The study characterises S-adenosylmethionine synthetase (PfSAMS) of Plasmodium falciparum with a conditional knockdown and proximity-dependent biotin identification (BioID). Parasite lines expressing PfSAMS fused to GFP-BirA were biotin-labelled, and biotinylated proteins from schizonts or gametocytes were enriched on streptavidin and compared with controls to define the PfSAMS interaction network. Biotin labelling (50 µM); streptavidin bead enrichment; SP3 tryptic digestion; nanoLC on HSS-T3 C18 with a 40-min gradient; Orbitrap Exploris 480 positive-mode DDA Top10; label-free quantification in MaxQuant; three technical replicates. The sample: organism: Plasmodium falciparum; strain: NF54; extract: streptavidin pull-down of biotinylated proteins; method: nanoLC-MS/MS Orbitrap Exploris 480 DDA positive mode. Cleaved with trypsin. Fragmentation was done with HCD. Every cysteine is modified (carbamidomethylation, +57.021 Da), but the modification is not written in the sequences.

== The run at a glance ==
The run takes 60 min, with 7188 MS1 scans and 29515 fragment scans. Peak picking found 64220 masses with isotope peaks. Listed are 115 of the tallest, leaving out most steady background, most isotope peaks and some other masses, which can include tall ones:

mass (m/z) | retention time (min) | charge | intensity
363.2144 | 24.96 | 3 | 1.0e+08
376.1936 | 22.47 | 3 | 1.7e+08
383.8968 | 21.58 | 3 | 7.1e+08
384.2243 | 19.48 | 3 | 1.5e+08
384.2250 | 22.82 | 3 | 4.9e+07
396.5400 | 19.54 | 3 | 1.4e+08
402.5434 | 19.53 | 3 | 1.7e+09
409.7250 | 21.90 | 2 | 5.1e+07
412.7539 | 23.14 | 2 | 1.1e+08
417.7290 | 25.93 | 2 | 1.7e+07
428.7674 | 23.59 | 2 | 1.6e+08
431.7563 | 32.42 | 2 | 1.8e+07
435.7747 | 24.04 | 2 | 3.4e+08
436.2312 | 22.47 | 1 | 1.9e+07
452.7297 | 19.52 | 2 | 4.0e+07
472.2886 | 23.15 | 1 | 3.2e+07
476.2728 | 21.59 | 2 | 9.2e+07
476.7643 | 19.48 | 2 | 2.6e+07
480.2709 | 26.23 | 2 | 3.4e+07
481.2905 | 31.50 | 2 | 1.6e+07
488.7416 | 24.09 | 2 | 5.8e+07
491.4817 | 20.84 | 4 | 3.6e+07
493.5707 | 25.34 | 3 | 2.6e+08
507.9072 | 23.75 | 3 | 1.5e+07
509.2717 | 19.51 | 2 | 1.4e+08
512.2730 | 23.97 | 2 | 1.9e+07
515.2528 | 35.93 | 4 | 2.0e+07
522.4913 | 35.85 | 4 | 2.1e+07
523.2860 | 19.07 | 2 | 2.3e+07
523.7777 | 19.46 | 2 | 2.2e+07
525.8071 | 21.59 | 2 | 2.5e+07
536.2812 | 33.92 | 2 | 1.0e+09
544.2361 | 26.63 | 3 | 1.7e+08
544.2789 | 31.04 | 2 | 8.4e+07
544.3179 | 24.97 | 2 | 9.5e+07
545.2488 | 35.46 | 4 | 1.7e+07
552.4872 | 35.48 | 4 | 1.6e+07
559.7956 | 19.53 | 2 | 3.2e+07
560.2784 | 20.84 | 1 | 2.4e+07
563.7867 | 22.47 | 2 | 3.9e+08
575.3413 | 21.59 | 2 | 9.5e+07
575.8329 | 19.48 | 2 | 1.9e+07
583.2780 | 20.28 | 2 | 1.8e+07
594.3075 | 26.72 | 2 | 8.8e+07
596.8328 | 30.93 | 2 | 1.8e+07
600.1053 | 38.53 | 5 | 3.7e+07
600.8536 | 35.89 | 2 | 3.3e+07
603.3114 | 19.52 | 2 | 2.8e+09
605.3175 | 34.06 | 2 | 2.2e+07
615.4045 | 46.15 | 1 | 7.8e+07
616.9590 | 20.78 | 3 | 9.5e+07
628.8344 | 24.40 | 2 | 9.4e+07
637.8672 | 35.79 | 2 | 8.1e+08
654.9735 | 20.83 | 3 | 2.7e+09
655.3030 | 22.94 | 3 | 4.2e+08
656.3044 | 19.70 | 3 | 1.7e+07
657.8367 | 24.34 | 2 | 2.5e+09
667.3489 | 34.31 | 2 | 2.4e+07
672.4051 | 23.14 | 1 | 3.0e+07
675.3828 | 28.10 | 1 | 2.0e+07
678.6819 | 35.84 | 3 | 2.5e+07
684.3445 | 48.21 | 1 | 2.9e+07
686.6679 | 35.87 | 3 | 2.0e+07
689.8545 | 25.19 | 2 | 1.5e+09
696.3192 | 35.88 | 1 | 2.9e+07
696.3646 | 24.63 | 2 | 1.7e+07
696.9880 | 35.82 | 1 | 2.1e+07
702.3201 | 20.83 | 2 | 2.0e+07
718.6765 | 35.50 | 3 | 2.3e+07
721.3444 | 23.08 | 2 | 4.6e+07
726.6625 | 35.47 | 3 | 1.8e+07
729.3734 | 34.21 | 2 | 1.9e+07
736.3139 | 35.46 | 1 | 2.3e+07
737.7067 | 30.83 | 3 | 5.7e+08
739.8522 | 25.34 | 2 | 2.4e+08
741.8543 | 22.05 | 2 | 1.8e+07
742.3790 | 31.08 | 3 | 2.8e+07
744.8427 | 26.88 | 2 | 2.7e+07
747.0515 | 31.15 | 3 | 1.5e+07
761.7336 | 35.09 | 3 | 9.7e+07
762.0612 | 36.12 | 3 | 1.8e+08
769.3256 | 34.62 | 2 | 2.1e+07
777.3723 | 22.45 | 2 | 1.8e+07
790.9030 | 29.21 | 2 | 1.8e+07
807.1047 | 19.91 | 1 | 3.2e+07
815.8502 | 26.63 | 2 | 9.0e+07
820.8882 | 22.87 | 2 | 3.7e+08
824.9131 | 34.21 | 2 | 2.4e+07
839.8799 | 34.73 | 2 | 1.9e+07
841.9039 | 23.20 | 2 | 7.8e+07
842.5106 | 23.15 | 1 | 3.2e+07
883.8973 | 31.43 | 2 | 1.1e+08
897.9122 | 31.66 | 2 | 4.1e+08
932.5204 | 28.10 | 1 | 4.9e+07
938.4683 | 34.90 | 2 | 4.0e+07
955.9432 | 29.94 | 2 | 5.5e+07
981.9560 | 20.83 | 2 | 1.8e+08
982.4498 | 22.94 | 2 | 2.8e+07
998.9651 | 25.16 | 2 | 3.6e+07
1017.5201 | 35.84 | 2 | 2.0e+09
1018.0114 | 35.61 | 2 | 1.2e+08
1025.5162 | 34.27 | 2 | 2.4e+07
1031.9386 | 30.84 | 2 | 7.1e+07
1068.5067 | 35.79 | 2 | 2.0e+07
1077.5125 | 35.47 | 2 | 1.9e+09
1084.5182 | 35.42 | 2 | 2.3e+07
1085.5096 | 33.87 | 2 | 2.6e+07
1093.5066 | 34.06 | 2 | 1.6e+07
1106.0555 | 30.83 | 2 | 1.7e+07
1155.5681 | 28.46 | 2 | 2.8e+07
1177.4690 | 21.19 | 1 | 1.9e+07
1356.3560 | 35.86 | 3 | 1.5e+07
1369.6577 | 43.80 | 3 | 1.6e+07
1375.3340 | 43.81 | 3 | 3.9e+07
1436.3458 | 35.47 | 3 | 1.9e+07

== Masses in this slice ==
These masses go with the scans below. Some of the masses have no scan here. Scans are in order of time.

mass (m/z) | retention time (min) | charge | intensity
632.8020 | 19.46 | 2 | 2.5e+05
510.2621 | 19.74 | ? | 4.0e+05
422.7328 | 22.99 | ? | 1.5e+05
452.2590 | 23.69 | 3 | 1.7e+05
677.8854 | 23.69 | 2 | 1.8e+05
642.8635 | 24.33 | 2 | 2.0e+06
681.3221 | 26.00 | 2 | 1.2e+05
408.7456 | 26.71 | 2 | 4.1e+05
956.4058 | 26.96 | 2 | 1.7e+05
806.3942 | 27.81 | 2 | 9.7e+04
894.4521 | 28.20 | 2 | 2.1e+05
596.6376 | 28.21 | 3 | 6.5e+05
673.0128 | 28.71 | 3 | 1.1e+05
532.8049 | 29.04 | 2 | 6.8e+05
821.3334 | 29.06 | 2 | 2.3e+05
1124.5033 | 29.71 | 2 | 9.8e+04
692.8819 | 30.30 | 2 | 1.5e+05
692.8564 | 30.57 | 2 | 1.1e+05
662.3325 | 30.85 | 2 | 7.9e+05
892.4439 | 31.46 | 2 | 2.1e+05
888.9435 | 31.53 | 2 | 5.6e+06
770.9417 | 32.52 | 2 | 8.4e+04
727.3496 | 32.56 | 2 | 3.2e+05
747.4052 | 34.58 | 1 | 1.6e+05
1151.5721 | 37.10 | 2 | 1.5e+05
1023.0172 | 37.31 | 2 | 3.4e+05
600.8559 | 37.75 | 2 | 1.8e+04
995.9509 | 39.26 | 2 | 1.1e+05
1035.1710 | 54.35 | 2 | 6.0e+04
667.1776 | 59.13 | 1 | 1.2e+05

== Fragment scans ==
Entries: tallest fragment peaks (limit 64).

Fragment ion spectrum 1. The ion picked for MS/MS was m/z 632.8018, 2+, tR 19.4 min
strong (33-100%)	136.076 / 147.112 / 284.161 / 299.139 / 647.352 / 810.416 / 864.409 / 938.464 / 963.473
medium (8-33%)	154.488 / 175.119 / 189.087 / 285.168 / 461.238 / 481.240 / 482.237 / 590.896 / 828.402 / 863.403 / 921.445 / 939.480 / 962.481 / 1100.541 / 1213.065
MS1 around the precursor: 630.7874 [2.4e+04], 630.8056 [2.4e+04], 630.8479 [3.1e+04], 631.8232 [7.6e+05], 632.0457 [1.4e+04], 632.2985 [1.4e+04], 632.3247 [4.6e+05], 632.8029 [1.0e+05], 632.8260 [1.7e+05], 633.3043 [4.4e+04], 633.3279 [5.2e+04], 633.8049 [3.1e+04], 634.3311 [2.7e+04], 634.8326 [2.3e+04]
Candidate: no confident match

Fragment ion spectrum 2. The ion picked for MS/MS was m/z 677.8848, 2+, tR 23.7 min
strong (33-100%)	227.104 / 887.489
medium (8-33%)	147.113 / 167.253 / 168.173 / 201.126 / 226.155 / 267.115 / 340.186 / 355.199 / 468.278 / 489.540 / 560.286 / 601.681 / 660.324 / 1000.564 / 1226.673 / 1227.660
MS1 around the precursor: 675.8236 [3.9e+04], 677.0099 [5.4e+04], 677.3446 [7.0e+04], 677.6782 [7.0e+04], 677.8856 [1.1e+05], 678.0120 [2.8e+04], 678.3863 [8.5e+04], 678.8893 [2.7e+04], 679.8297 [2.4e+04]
Candidate: KPEIPIDSTNIK
Chance of being right: 90%
Other possibilities: none close
Fragment annotation: 147.113 [y(1)] | 226.155 [b(2)] | 227.104 [internal PE] | 340.186 [internal PEI] | 355.199 [b(3)] | 468.278 [b(4)] | 660.324 [y(6)-NH3] | 887.489 [y(8)] | 1000.564 [y(9)] | 1226.673 [y(11)]

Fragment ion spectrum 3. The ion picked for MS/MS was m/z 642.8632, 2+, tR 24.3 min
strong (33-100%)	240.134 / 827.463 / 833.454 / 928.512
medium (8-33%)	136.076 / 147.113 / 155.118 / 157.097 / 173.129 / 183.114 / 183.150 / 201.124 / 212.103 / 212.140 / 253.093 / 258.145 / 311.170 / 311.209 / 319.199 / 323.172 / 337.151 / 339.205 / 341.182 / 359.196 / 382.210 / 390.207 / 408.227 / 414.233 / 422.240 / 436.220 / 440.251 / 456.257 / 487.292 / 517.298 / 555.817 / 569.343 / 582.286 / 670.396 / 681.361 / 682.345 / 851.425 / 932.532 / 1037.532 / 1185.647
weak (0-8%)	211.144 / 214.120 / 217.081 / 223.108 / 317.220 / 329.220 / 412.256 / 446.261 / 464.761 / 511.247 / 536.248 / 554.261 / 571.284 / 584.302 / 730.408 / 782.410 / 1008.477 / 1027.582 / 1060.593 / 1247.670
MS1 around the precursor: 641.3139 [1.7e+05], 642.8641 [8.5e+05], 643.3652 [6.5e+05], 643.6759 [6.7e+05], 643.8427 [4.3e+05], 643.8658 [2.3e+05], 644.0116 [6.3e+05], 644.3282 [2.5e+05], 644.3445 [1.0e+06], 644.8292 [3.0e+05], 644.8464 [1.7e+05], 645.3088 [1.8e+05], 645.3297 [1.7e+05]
Candidate: no peptide assigned
Some peaks fit a peptide that may have been co-isolated: HDTSLKPISVSYNPATAK [z=3] - 147.113 [y(1)] | 253.093 [b(2)] | 319.199 [y(3)] | 554.261 [b(5)] | 851.425 [y(8)] | 1037.532 [y(10)] | 1247.670 [y(12)]

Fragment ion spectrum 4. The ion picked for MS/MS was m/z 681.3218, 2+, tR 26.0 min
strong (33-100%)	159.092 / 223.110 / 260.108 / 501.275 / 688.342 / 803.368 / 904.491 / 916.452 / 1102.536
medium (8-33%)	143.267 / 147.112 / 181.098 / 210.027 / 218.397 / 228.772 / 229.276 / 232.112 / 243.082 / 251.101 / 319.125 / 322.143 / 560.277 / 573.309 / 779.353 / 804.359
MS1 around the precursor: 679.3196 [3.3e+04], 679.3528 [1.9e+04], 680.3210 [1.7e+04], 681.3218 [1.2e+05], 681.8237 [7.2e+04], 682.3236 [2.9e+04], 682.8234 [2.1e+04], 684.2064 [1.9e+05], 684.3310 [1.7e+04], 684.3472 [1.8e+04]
Candidate: VCWLDDNGVQR
Chance of being right: 99%
Other possibilities: none close
Fragment annotation: 159.092 [Imm-W] | 232.112 [a(2)] | 260.108 [b(2)] | 573.309 [y(5)] | 688.342 [y(6)] | 803.368 [y(7)] | 916.452 [y(8)] | 1102.536 [y(9)]

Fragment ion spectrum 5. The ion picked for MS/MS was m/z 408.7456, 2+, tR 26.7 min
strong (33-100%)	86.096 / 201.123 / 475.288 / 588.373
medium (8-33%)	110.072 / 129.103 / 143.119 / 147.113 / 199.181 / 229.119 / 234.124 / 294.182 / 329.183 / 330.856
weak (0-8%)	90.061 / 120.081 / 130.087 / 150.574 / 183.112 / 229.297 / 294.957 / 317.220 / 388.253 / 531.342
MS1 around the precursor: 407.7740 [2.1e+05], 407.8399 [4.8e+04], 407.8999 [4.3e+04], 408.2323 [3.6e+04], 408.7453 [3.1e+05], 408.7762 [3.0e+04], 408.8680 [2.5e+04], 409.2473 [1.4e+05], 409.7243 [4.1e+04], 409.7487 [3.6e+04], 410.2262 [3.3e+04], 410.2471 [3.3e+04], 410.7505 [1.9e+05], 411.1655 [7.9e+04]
Candidate: DLISAGLK
Chance of being right: 90%
Other possibilities: none close
Fragment annotation: 86.096 [Imm-L/I] | 129.103 [y(1)-H2O] | 130.087 [y(1)-NH3] | 147.113 [y(1)] | 201.123 [a(2)] | 229.119 [b(2)] | 317.220 [y(3)] | 329.183 [internal ISAG] | 388.253 [y(4)] | 475.288 [y(5)] | 588.373 [y(6)]

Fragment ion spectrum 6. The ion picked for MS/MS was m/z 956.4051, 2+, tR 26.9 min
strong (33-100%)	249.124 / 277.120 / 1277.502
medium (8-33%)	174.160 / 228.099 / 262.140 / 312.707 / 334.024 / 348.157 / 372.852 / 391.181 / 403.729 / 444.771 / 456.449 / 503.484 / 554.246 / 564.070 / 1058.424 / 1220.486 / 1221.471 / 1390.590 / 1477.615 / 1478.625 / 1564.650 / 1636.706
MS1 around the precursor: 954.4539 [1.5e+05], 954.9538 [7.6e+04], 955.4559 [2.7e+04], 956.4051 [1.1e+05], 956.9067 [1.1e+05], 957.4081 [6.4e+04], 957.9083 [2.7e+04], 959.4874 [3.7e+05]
Candidate: FEASSLGYCDEVYEDK
Chance of being right: 99%
Other possibilities: none close
Fragment annotation: 249.124 [a(2)] | 262.140 [y(2)] | 277.120 [b(2)] | 348.157 [b(3)] | 391.181 [y(3)] | 554.246 [y(4)] | 1220.486 [y(9)] | 1277.502 [y(10)] | 1390.590 [y(11)] | 1477.615 [y(12)] | 1478.625 [y(12) isotope] | 1564.650 [y(13)]

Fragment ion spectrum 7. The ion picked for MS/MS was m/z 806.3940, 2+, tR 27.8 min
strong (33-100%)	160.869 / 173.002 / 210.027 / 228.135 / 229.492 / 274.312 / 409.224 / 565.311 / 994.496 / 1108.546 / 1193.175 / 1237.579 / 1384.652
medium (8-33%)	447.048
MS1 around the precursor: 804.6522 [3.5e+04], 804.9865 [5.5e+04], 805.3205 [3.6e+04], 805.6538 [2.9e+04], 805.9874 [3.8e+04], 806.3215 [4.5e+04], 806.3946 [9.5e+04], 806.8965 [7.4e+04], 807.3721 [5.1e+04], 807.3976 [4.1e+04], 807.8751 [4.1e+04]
Candidate: VQFENSNEVGVFSR
Chance of being right: 90%
Other possibilities: none close
Fragment annotation: 228.135 [b(2)] | 409.224 [y(3)] | 565.311 [y(5)] | 994.496 [y(9)] | 1108.546 [y(10)] | 1237.579 [y(11)] | 1384.652 [y(12)]

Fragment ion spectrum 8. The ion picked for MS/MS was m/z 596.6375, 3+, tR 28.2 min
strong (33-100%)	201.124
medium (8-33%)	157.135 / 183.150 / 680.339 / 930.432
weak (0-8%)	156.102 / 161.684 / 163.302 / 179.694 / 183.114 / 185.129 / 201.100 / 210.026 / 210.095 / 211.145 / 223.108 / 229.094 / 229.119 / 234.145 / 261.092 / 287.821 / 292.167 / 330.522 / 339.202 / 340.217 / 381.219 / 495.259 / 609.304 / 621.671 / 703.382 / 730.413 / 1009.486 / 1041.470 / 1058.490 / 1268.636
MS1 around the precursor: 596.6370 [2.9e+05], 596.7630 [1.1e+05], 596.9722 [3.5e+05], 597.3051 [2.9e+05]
Candidate: DIYKPIQSYANNFSK
Chance of being right: 99%
Other possibilities: none close
Fragment annotation: 183.150 [internal PI-CO] | 201.100 [internal NN-CO] | 201.124 [a(2)] | 211.145 [internal PI] | 229.094 [internal NN] | 229.119 [b(2)] | 234.145 [y(2)] | 292.167 [internal YK] | 339.202 [internal PIQ] | 381.219 [y(3)] | 495.259 [y(4)] | 609.304 [y(5)] | 680.339 [y(6)] | 730.413 [b(6)] | 930.432 [y(8)] | 1041.470 [y(9)-NH3] | 1058.490 [y(9)] | 1268.636 [y(11)]

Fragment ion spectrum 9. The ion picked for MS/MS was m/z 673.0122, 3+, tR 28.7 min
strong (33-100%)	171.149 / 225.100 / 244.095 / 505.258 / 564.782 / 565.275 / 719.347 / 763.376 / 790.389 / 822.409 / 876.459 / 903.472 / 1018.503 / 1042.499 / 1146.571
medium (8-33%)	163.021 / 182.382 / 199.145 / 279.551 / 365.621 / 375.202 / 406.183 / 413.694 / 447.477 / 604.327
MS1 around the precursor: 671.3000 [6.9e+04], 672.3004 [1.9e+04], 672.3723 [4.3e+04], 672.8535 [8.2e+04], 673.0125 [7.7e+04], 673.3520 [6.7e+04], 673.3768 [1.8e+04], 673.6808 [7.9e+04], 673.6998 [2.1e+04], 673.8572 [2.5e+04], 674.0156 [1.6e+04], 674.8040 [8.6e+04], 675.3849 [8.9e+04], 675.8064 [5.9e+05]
Candidate: TPDHVVNIVGYGNYINNK
Chance of being right: 90%
Other possibilities: none close
Fragment annotation: 375.202 [y(3)] | 763.376 [b(7)] | 822.409 [y(7)] | 876.459 [b(8)] | 1042.499 [y(9)]

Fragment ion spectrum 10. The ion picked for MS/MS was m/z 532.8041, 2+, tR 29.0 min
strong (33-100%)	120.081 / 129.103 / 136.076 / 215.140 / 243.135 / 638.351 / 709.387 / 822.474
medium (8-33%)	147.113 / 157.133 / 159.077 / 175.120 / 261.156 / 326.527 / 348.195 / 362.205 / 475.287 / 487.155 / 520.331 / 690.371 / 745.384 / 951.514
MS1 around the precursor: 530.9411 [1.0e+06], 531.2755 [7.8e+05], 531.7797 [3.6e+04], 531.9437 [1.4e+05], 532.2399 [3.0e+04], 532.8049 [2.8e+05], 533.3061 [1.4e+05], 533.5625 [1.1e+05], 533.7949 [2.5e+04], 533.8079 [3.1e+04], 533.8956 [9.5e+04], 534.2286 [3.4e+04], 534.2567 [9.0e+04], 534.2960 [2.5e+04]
Candidate: IELAYLTNK
Chance of being right: 99%
Other possibilities: none close
Fragment annotation: 129.103 [y(1)-H2O] | 136.076 [Imm-Y] | 147.113 [y(1)] | 215.140 [a(2)] | 243.135 [b(2)] | 261.156 [y(2)] | 362.205 [y(3)] | 475.287 [y(4)] | 638.351 [y(5)] | 709.387 [y(6)] | 822.474 [y(7)] | 951.514 [y(8)]

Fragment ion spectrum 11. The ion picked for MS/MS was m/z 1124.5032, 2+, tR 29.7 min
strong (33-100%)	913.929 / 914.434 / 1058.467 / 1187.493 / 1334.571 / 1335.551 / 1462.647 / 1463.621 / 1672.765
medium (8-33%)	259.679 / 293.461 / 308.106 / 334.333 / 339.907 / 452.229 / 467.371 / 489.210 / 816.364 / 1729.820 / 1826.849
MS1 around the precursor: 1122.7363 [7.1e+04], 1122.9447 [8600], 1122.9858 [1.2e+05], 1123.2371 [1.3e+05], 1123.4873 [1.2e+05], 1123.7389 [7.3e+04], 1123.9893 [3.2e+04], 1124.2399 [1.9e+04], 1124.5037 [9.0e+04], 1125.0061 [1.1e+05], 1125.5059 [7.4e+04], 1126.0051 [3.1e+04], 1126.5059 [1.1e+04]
Candidate: FCNPGPIQFEGNASNYYNR
Chance of being right: 99%
Other possibilities: none close
Fragment annotation: 308.106 [b(2)] | 452.229 [y(3)] | 816.364 [y(6)] | 913.929 [y(16)++] | 914.434 [b(8)] | 1058.467 [y(9)] | 1187.493 [y(10)] | 1334.571 [y(11)] | 1462.647 [y(12)] | 1672.765 [y(14)] | 1729.820 [y(15)] | 1826.849 [y(16)]

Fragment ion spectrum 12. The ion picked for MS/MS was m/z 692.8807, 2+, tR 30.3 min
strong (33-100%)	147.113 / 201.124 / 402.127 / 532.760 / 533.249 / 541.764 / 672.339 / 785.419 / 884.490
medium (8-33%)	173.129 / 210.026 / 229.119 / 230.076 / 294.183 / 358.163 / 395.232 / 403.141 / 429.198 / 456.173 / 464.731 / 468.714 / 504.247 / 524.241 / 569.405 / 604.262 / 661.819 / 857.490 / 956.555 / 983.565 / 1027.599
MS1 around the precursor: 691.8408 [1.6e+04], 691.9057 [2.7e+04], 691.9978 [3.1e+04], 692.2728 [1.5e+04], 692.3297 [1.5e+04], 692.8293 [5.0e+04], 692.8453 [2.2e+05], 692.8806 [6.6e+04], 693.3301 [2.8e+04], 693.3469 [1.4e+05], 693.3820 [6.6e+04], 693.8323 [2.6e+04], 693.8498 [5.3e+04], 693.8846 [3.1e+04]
Candidate: DLEAVCQPIIVK
Chance of being right: 99%
Other possibilities: none close
Fragment annotation: 147.113 [y(1)] | 201.124 [a(2)] | 229.119 [b(2)] | 358.163 [b(3)] | 429.198 [b(4)] | 569.405 [y(5)] | 857.490 [y(7)] | 956.555 [y(8)] | 1027.599 [y(9)]
Likely also present: GDNDVVLGGYTFK [z=2] - 294.183 [y(2)] | 395.232 [y(3)] | 402.127 [b(4)] | 672.339 [y(6)] | 785.419 [y(7)] | 884.490 [y(8)]

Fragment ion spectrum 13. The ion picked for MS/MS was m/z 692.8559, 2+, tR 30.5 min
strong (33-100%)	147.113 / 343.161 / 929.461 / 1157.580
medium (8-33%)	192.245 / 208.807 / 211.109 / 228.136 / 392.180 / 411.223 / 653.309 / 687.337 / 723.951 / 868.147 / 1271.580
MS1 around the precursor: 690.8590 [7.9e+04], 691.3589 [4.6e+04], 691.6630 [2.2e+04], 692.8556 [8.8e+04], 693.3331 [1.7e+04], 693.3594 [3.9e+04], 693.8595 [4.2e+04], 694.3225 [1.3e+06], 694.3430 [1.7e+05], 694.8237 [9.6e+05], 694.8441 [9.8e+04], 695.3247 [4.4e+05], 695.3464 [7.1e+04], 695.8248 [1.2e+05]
Candidate: INDIYLYVDEK
Chance of being right: 99%
Other possibilities: none close
Fragment annotation: 147.113 [y(1)] | 211.109 [b(2)-NH3] | 228.136 [b(2)] | 343.161 [b(3)] | 392.180 [internal DIY] | 653.309 [y(5)] | 929.461 [y(7)] | 1157.580 [y(9)]

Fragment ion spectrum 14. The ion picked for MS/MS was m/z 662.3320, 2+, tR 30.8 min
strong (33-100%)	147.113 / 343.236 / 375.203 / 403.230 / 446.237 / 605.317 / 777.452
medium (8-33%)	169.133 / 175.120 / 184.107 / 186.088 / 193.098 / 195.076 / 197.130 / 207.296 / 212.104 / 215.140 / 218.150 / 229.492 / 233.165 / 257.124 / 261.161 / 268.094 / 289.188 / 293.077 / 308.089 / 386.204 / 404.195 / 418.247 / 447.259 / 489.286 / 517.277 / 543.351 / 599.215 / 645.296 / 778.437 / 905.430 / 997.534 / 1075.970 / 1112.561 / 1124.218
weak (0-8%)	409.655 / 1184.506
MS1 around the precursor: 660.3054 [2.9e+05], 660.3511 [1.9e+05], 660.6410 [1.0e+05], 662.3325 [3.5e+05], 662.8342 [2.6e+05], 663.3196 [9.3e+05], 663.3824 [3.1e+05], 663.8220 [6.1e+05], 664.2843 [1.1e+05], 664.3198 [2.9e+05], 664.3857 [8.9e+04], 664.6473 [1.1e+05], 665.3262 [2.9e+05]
Candidate: unidentified

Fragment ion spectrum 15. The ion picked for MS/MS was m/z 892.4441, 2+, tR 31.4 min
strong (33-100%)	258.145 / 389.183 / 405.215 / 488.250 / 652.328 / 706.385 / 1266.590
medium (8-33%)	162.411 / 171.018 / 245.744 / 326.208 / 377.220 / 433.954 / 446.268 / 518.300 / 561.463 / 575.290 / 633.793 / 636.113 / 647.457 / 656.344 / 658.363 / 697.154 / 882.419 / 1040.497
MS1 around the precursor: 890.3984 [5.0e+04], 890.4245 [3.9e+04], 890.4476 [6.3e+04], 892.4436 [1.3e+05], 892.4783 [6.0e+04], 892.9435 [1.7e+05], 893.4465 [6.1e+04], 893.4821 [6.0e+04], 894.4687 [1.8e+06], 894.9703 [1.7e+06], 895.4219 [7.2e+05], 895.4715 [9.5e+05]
Candidate: SGLFLPESATEPSYTGK
Chance of being right: 90%
Other possibilities: none close
Fragment annotation: 258.145 [b(3)] | 377.220 [a(4)] | 405.215 [b(4)] | 518.300 [b(5)] | 633.793 [y(12)++] | 652.328 [y(6)] | 882.419 [y(8)] | 1040.497 [y(10)] | 1266.590 [y(12)]

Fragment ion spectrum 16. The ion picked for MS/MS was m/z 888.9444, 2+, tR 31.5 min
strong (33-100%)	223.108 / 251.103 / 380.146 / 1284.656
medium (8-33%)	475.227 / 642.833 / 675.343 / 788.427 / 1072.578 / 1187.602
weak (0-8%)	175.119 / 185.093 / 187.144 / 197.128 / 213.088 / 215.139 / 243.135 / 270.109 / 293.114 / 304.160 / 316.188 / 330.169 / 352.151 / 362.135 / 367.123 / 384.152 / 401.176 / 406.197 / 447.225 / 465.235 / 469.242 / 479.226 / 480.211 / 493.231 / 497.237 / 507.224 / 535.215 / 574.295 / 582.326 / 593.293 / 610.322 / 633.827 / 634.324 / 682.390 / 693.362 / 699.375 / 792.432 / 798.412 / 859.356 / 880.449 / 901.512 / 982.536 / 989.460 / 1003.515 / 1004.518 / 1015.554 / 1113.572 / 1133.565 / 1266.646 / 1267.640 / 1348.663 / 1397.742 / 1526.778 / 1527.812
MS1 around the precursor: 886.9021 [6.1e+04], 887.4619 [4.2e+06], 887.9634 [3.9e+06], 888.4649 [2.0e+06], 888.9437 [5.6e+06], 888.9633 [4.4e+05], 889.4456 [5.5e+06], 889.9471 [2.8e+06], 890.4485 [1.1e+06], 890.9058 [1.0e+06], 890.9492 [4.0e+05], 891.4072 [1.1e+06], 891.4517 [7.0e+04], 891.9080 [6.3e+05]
Candidate: SYELPDGNIITVGNER
Chance of being right: 99%
Other possibilities: none close
Fragment annotation: 175.119 [y(1)] | 185.093 [internal PD-CO] | 187.144 [internal IT-CO] | 197.128 [internal IT-H2O] | 213.088 [internal PD] | 215.139 [internal IT] | 223.108 [a(2)] | 243.135 [internal EL] | 251.103 [b(2)] | 270.109 [internal PDG] | 293.114 [internal YE] | 304.160 [y(2)] | 352.151 [a(3)] | 362.135 [b(3)-H2O] | 380.146 [b(3)] | 384.152 [internal PDGN] | 401.176 [y(3)-NH3] | 406.197 [internal YEL] | 465.235 [a(4)] | 475.227 [y(4)] | 493.231 [b(4)] | 497.237 [internal PDGNI] | 574.295 [y(5)] | 610.322 [internal PDGNII] | 633.827 [y(12)-H2O++] | 634.324 [y(12)-NH3++] | 642.833 [y(12)++] | 675.343 [y(6)] | 699.375 [y(13)++] | 788.427 [y(7)] | 859.356 [b(8)-NH3] | 901.512 [y(8)] | 989.460 [b(9)] | 1015.554 [y(9)] | 1072.578 [y(10)] | 1187.602 [y(11)] | 1266.646 [y(12)-H2O] | 1267.640 [y(12)-NH3] | 1284.656 [y(12)] | 1397.742 [y(13)] | 1526.778 [y(14)]

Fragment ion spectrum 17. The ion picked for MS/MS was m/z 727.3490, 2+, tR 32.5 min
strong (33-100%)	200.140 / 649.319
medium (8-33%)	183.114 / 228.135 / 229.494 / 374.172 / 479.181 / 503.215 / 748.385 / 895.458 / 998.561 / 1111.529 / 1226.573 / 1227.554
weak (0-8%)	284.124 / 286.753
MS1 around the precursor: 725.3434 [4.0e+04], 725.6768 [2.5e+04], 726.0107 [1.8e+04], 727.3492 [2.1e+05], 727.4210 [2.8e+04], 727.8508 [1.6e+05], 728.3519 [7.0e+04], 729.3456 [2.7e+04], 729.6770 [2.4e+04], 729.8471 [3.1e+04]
Candidate: NLDSEFVPFEEK
Chance of being right: 90%
Other possibilities: none close
Fragment annotation: 200.140 [a(2)] | 228.135 [b(2)] | 374.172 [internal PFE] | 479.181 [internal DSEF] | 503.215 [internal PFEE] | 649.319 [y(5)] | 748.385 [y(6)] | 895.458 [y(7)] | 1111.529 [y(9)] | 1226.573 [y(10)]

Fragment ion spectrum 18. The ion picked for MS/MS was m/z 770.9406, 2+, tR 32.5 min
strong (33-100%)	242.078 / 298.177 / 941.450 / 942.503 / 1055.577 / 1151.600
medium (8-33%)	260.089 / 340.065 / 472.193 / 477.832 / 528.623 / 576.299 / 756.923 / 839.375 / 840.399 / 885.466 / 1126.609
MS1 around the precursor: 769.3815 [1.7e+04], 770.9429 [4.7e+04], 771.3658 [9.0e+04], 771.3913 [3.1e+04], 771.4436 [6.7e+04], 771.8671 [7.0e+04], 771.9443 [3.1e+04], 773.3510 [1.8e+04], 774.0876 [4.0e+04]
Candidate: LTTVALGLGENPSLR
Chance of being right: 90%
Other possibilities: none close
Fragment annotation: 298.177 [b(3)-H2O] | 885.466 [y(8)] | 942.503 [y(9)] | 1055.577 [y(10)] | 1126.609 [y(11)]

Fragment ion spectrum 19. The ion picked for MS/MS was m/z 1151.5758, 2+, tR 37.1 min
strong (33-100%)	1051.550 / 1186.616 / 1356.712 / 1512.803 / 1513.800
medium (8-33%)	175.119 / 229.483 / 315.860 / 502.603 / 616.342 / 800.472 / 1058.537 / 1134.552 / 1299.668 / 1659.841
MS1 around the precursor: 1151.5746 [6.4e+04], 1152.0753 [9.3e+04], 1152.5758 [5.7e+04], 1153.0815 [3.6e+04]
Candidate: IEDGNNFGVGIQEEAIQELAR
Chance of being right: 90%
Other possibilities: none close
Fragment annotation: 175.119 [y(1)] | 616.342 [y(5)] | 800.472 [y(7)] | 1058.537 [y(9)] | 1186.616 [y(10)] | 1299.668 [y(11)] | 1356.712 [y(12)] | 1512.803 [y(14)] | 1513.800 [y(14) isotope] | 1659.841 [y(15)]

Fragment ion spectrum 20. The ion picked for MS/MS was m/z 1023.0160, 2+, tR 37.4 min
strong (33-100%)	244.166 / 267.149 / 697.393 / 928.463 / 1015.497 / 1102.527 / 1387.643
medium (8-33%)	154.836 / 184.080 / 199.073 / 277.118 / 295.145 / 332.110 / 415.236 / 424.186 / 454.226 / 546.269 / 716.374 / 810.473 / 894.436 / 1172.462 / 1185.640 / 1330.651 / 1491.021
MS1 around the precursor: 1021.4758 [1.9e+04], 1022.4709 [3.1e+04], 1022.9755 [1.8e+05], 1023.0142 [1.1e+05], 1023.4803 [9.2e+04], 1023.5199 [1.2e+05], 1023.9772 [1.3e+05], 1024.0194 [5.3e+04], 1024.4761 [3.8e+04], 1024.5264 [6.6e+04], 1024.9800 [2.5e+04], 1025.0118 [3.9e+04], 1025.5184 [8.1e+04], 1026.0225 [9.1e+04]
Candidate: TDDITNSINNFIPENLPK
Chance of being right: 90%
Other possibilities: none close
Fragment annotation: 199.073 [b(2)-H2O] | 244.166 [y(2)] | 332.110 [b(3)] | 697.393 [y(6)] | 810.473 [y(7)] | 1185.640 [y(10)] | 1330.651 [b(12)-H2O]

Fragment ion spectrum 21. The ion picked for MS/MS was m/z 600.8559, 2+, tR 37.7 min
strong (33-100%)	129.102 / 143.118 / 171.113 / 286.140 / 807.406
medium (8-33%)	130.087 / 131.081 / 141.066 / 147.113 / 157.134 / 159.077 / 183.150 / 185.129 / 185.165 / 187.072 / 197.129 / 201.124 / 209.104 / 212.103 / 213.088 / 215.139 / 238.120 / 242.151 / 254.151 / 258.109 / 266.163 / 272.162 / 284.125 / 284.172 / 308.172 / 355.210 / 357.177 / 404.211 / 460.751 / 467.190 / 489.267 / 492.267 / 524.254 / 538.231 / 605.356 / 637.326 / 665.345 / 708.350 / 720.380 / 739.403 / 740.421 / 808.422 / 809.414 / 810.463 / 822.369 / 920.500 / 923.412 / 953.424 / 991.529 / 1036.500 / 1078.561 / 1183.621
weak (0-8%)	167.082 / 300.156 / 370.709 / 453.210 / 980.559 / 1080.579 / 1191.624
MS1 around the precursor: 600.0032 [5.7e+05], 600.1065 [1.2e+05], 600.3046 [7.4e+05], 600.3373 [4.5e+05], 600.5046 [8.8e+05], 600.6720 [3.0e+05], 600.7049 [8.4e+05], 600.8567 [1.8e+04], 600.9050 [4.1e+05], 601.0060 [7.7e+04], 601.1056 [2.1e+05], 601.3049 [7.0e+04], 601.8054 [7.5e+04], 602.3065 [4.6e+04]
Candidate: none found

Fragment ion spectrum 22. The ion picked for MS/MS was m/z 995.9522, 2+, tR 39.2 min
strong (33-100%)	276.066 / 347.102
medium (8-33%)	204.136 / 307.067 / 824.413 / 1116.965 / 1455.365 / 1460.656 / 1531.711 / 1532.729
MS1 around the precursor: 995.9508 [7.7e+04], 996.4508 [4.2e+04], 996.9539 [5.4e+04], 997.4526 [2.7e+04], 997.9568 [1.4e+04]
Candidate: CDAIATDCFLSGFTDIGK
Chance of being right: 90%
Other possibilities: none close
Fragment annotation: 204.136 [y(2)] | 276.066 [b(2)] | 347.102 [b(3)] | 824.413 [y(8)] | 1460.656 [y(13)] | 1531.711 [y(14)]

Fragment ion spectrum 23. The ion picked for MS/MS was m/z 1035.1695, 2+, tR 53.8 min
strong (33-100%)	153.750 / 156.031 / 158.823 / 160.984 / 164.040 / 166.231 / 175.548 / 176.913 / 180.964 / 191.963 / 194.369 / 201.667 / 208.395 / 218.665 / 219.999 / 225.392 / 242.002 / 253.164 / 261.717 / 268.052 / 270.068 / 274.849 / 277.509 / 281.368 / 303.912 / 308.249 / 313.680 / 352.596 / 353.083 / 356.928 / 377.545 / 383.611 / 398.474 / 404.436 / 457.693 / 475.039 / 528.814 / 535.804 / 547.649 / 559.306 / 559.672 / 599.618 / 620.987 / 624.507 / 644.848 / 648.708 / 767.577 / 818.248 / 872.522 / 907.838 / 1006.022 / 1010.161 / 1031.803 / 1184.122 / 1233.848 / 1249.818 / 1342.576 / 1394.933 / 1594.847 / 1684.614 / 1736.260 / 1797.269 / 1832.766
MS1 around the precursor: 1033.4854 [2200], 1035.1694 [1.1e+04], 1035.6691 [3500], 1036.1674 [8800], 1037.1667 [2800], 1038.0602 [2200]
Candidate: unassigned

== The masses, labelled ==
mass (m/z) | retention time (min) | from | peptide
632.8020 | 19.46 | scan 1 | no label
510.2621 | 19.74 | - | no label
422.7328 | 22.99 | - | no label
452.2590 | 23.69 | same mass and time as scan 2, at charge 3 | KPEIPIDSTNIK
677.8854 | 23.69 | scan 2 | KPEIPIDSTNIK
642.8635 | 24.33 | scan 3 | no label
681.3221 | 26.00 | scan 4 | VCWLDDNGVQR
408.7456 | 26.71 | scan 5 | DLISAGLK
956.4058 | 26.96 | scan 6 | FEASSLGYCDEVYEDK
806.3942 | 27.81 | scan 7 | VQFENSNEVGVFSR
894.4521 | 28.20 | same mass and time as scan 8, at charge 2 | DIYKPIQSYANNFSK
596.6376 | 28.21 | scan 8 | DIYKPIQSYANNFSK
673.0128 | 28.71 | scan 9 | TPDHVVNIVGYGNYINNK
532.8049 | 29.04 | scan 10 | IELAYLTNK
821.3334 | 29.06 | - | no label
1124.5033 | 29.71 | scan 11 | FCNPGPIQFEGNASNYYNR
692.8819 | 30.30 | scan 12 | DLEAVCQPIIVK
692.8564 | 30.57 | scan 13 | INDIYLYVDEK
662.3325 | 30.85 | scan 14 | no label
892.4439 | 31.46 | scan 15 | SGLFLPESATEPSYTGK
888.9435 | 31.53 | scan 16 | SYELPDGNIITVGNER
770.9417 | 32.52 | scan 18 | LTTVALGLGENPSLR
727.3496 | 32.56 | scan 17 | NLDSEFVPFEEK
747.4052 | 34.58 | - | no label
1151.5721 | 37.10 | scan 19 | IEDGNNFGVGIQEEAIQELAR
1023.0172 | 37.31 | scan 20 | TDDITNSINNFIPENLPK
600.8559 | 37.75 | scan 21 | no label
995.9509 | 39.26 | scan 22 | CDAIATDCFLSGFTDIGK
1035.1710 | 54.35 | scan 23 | no label
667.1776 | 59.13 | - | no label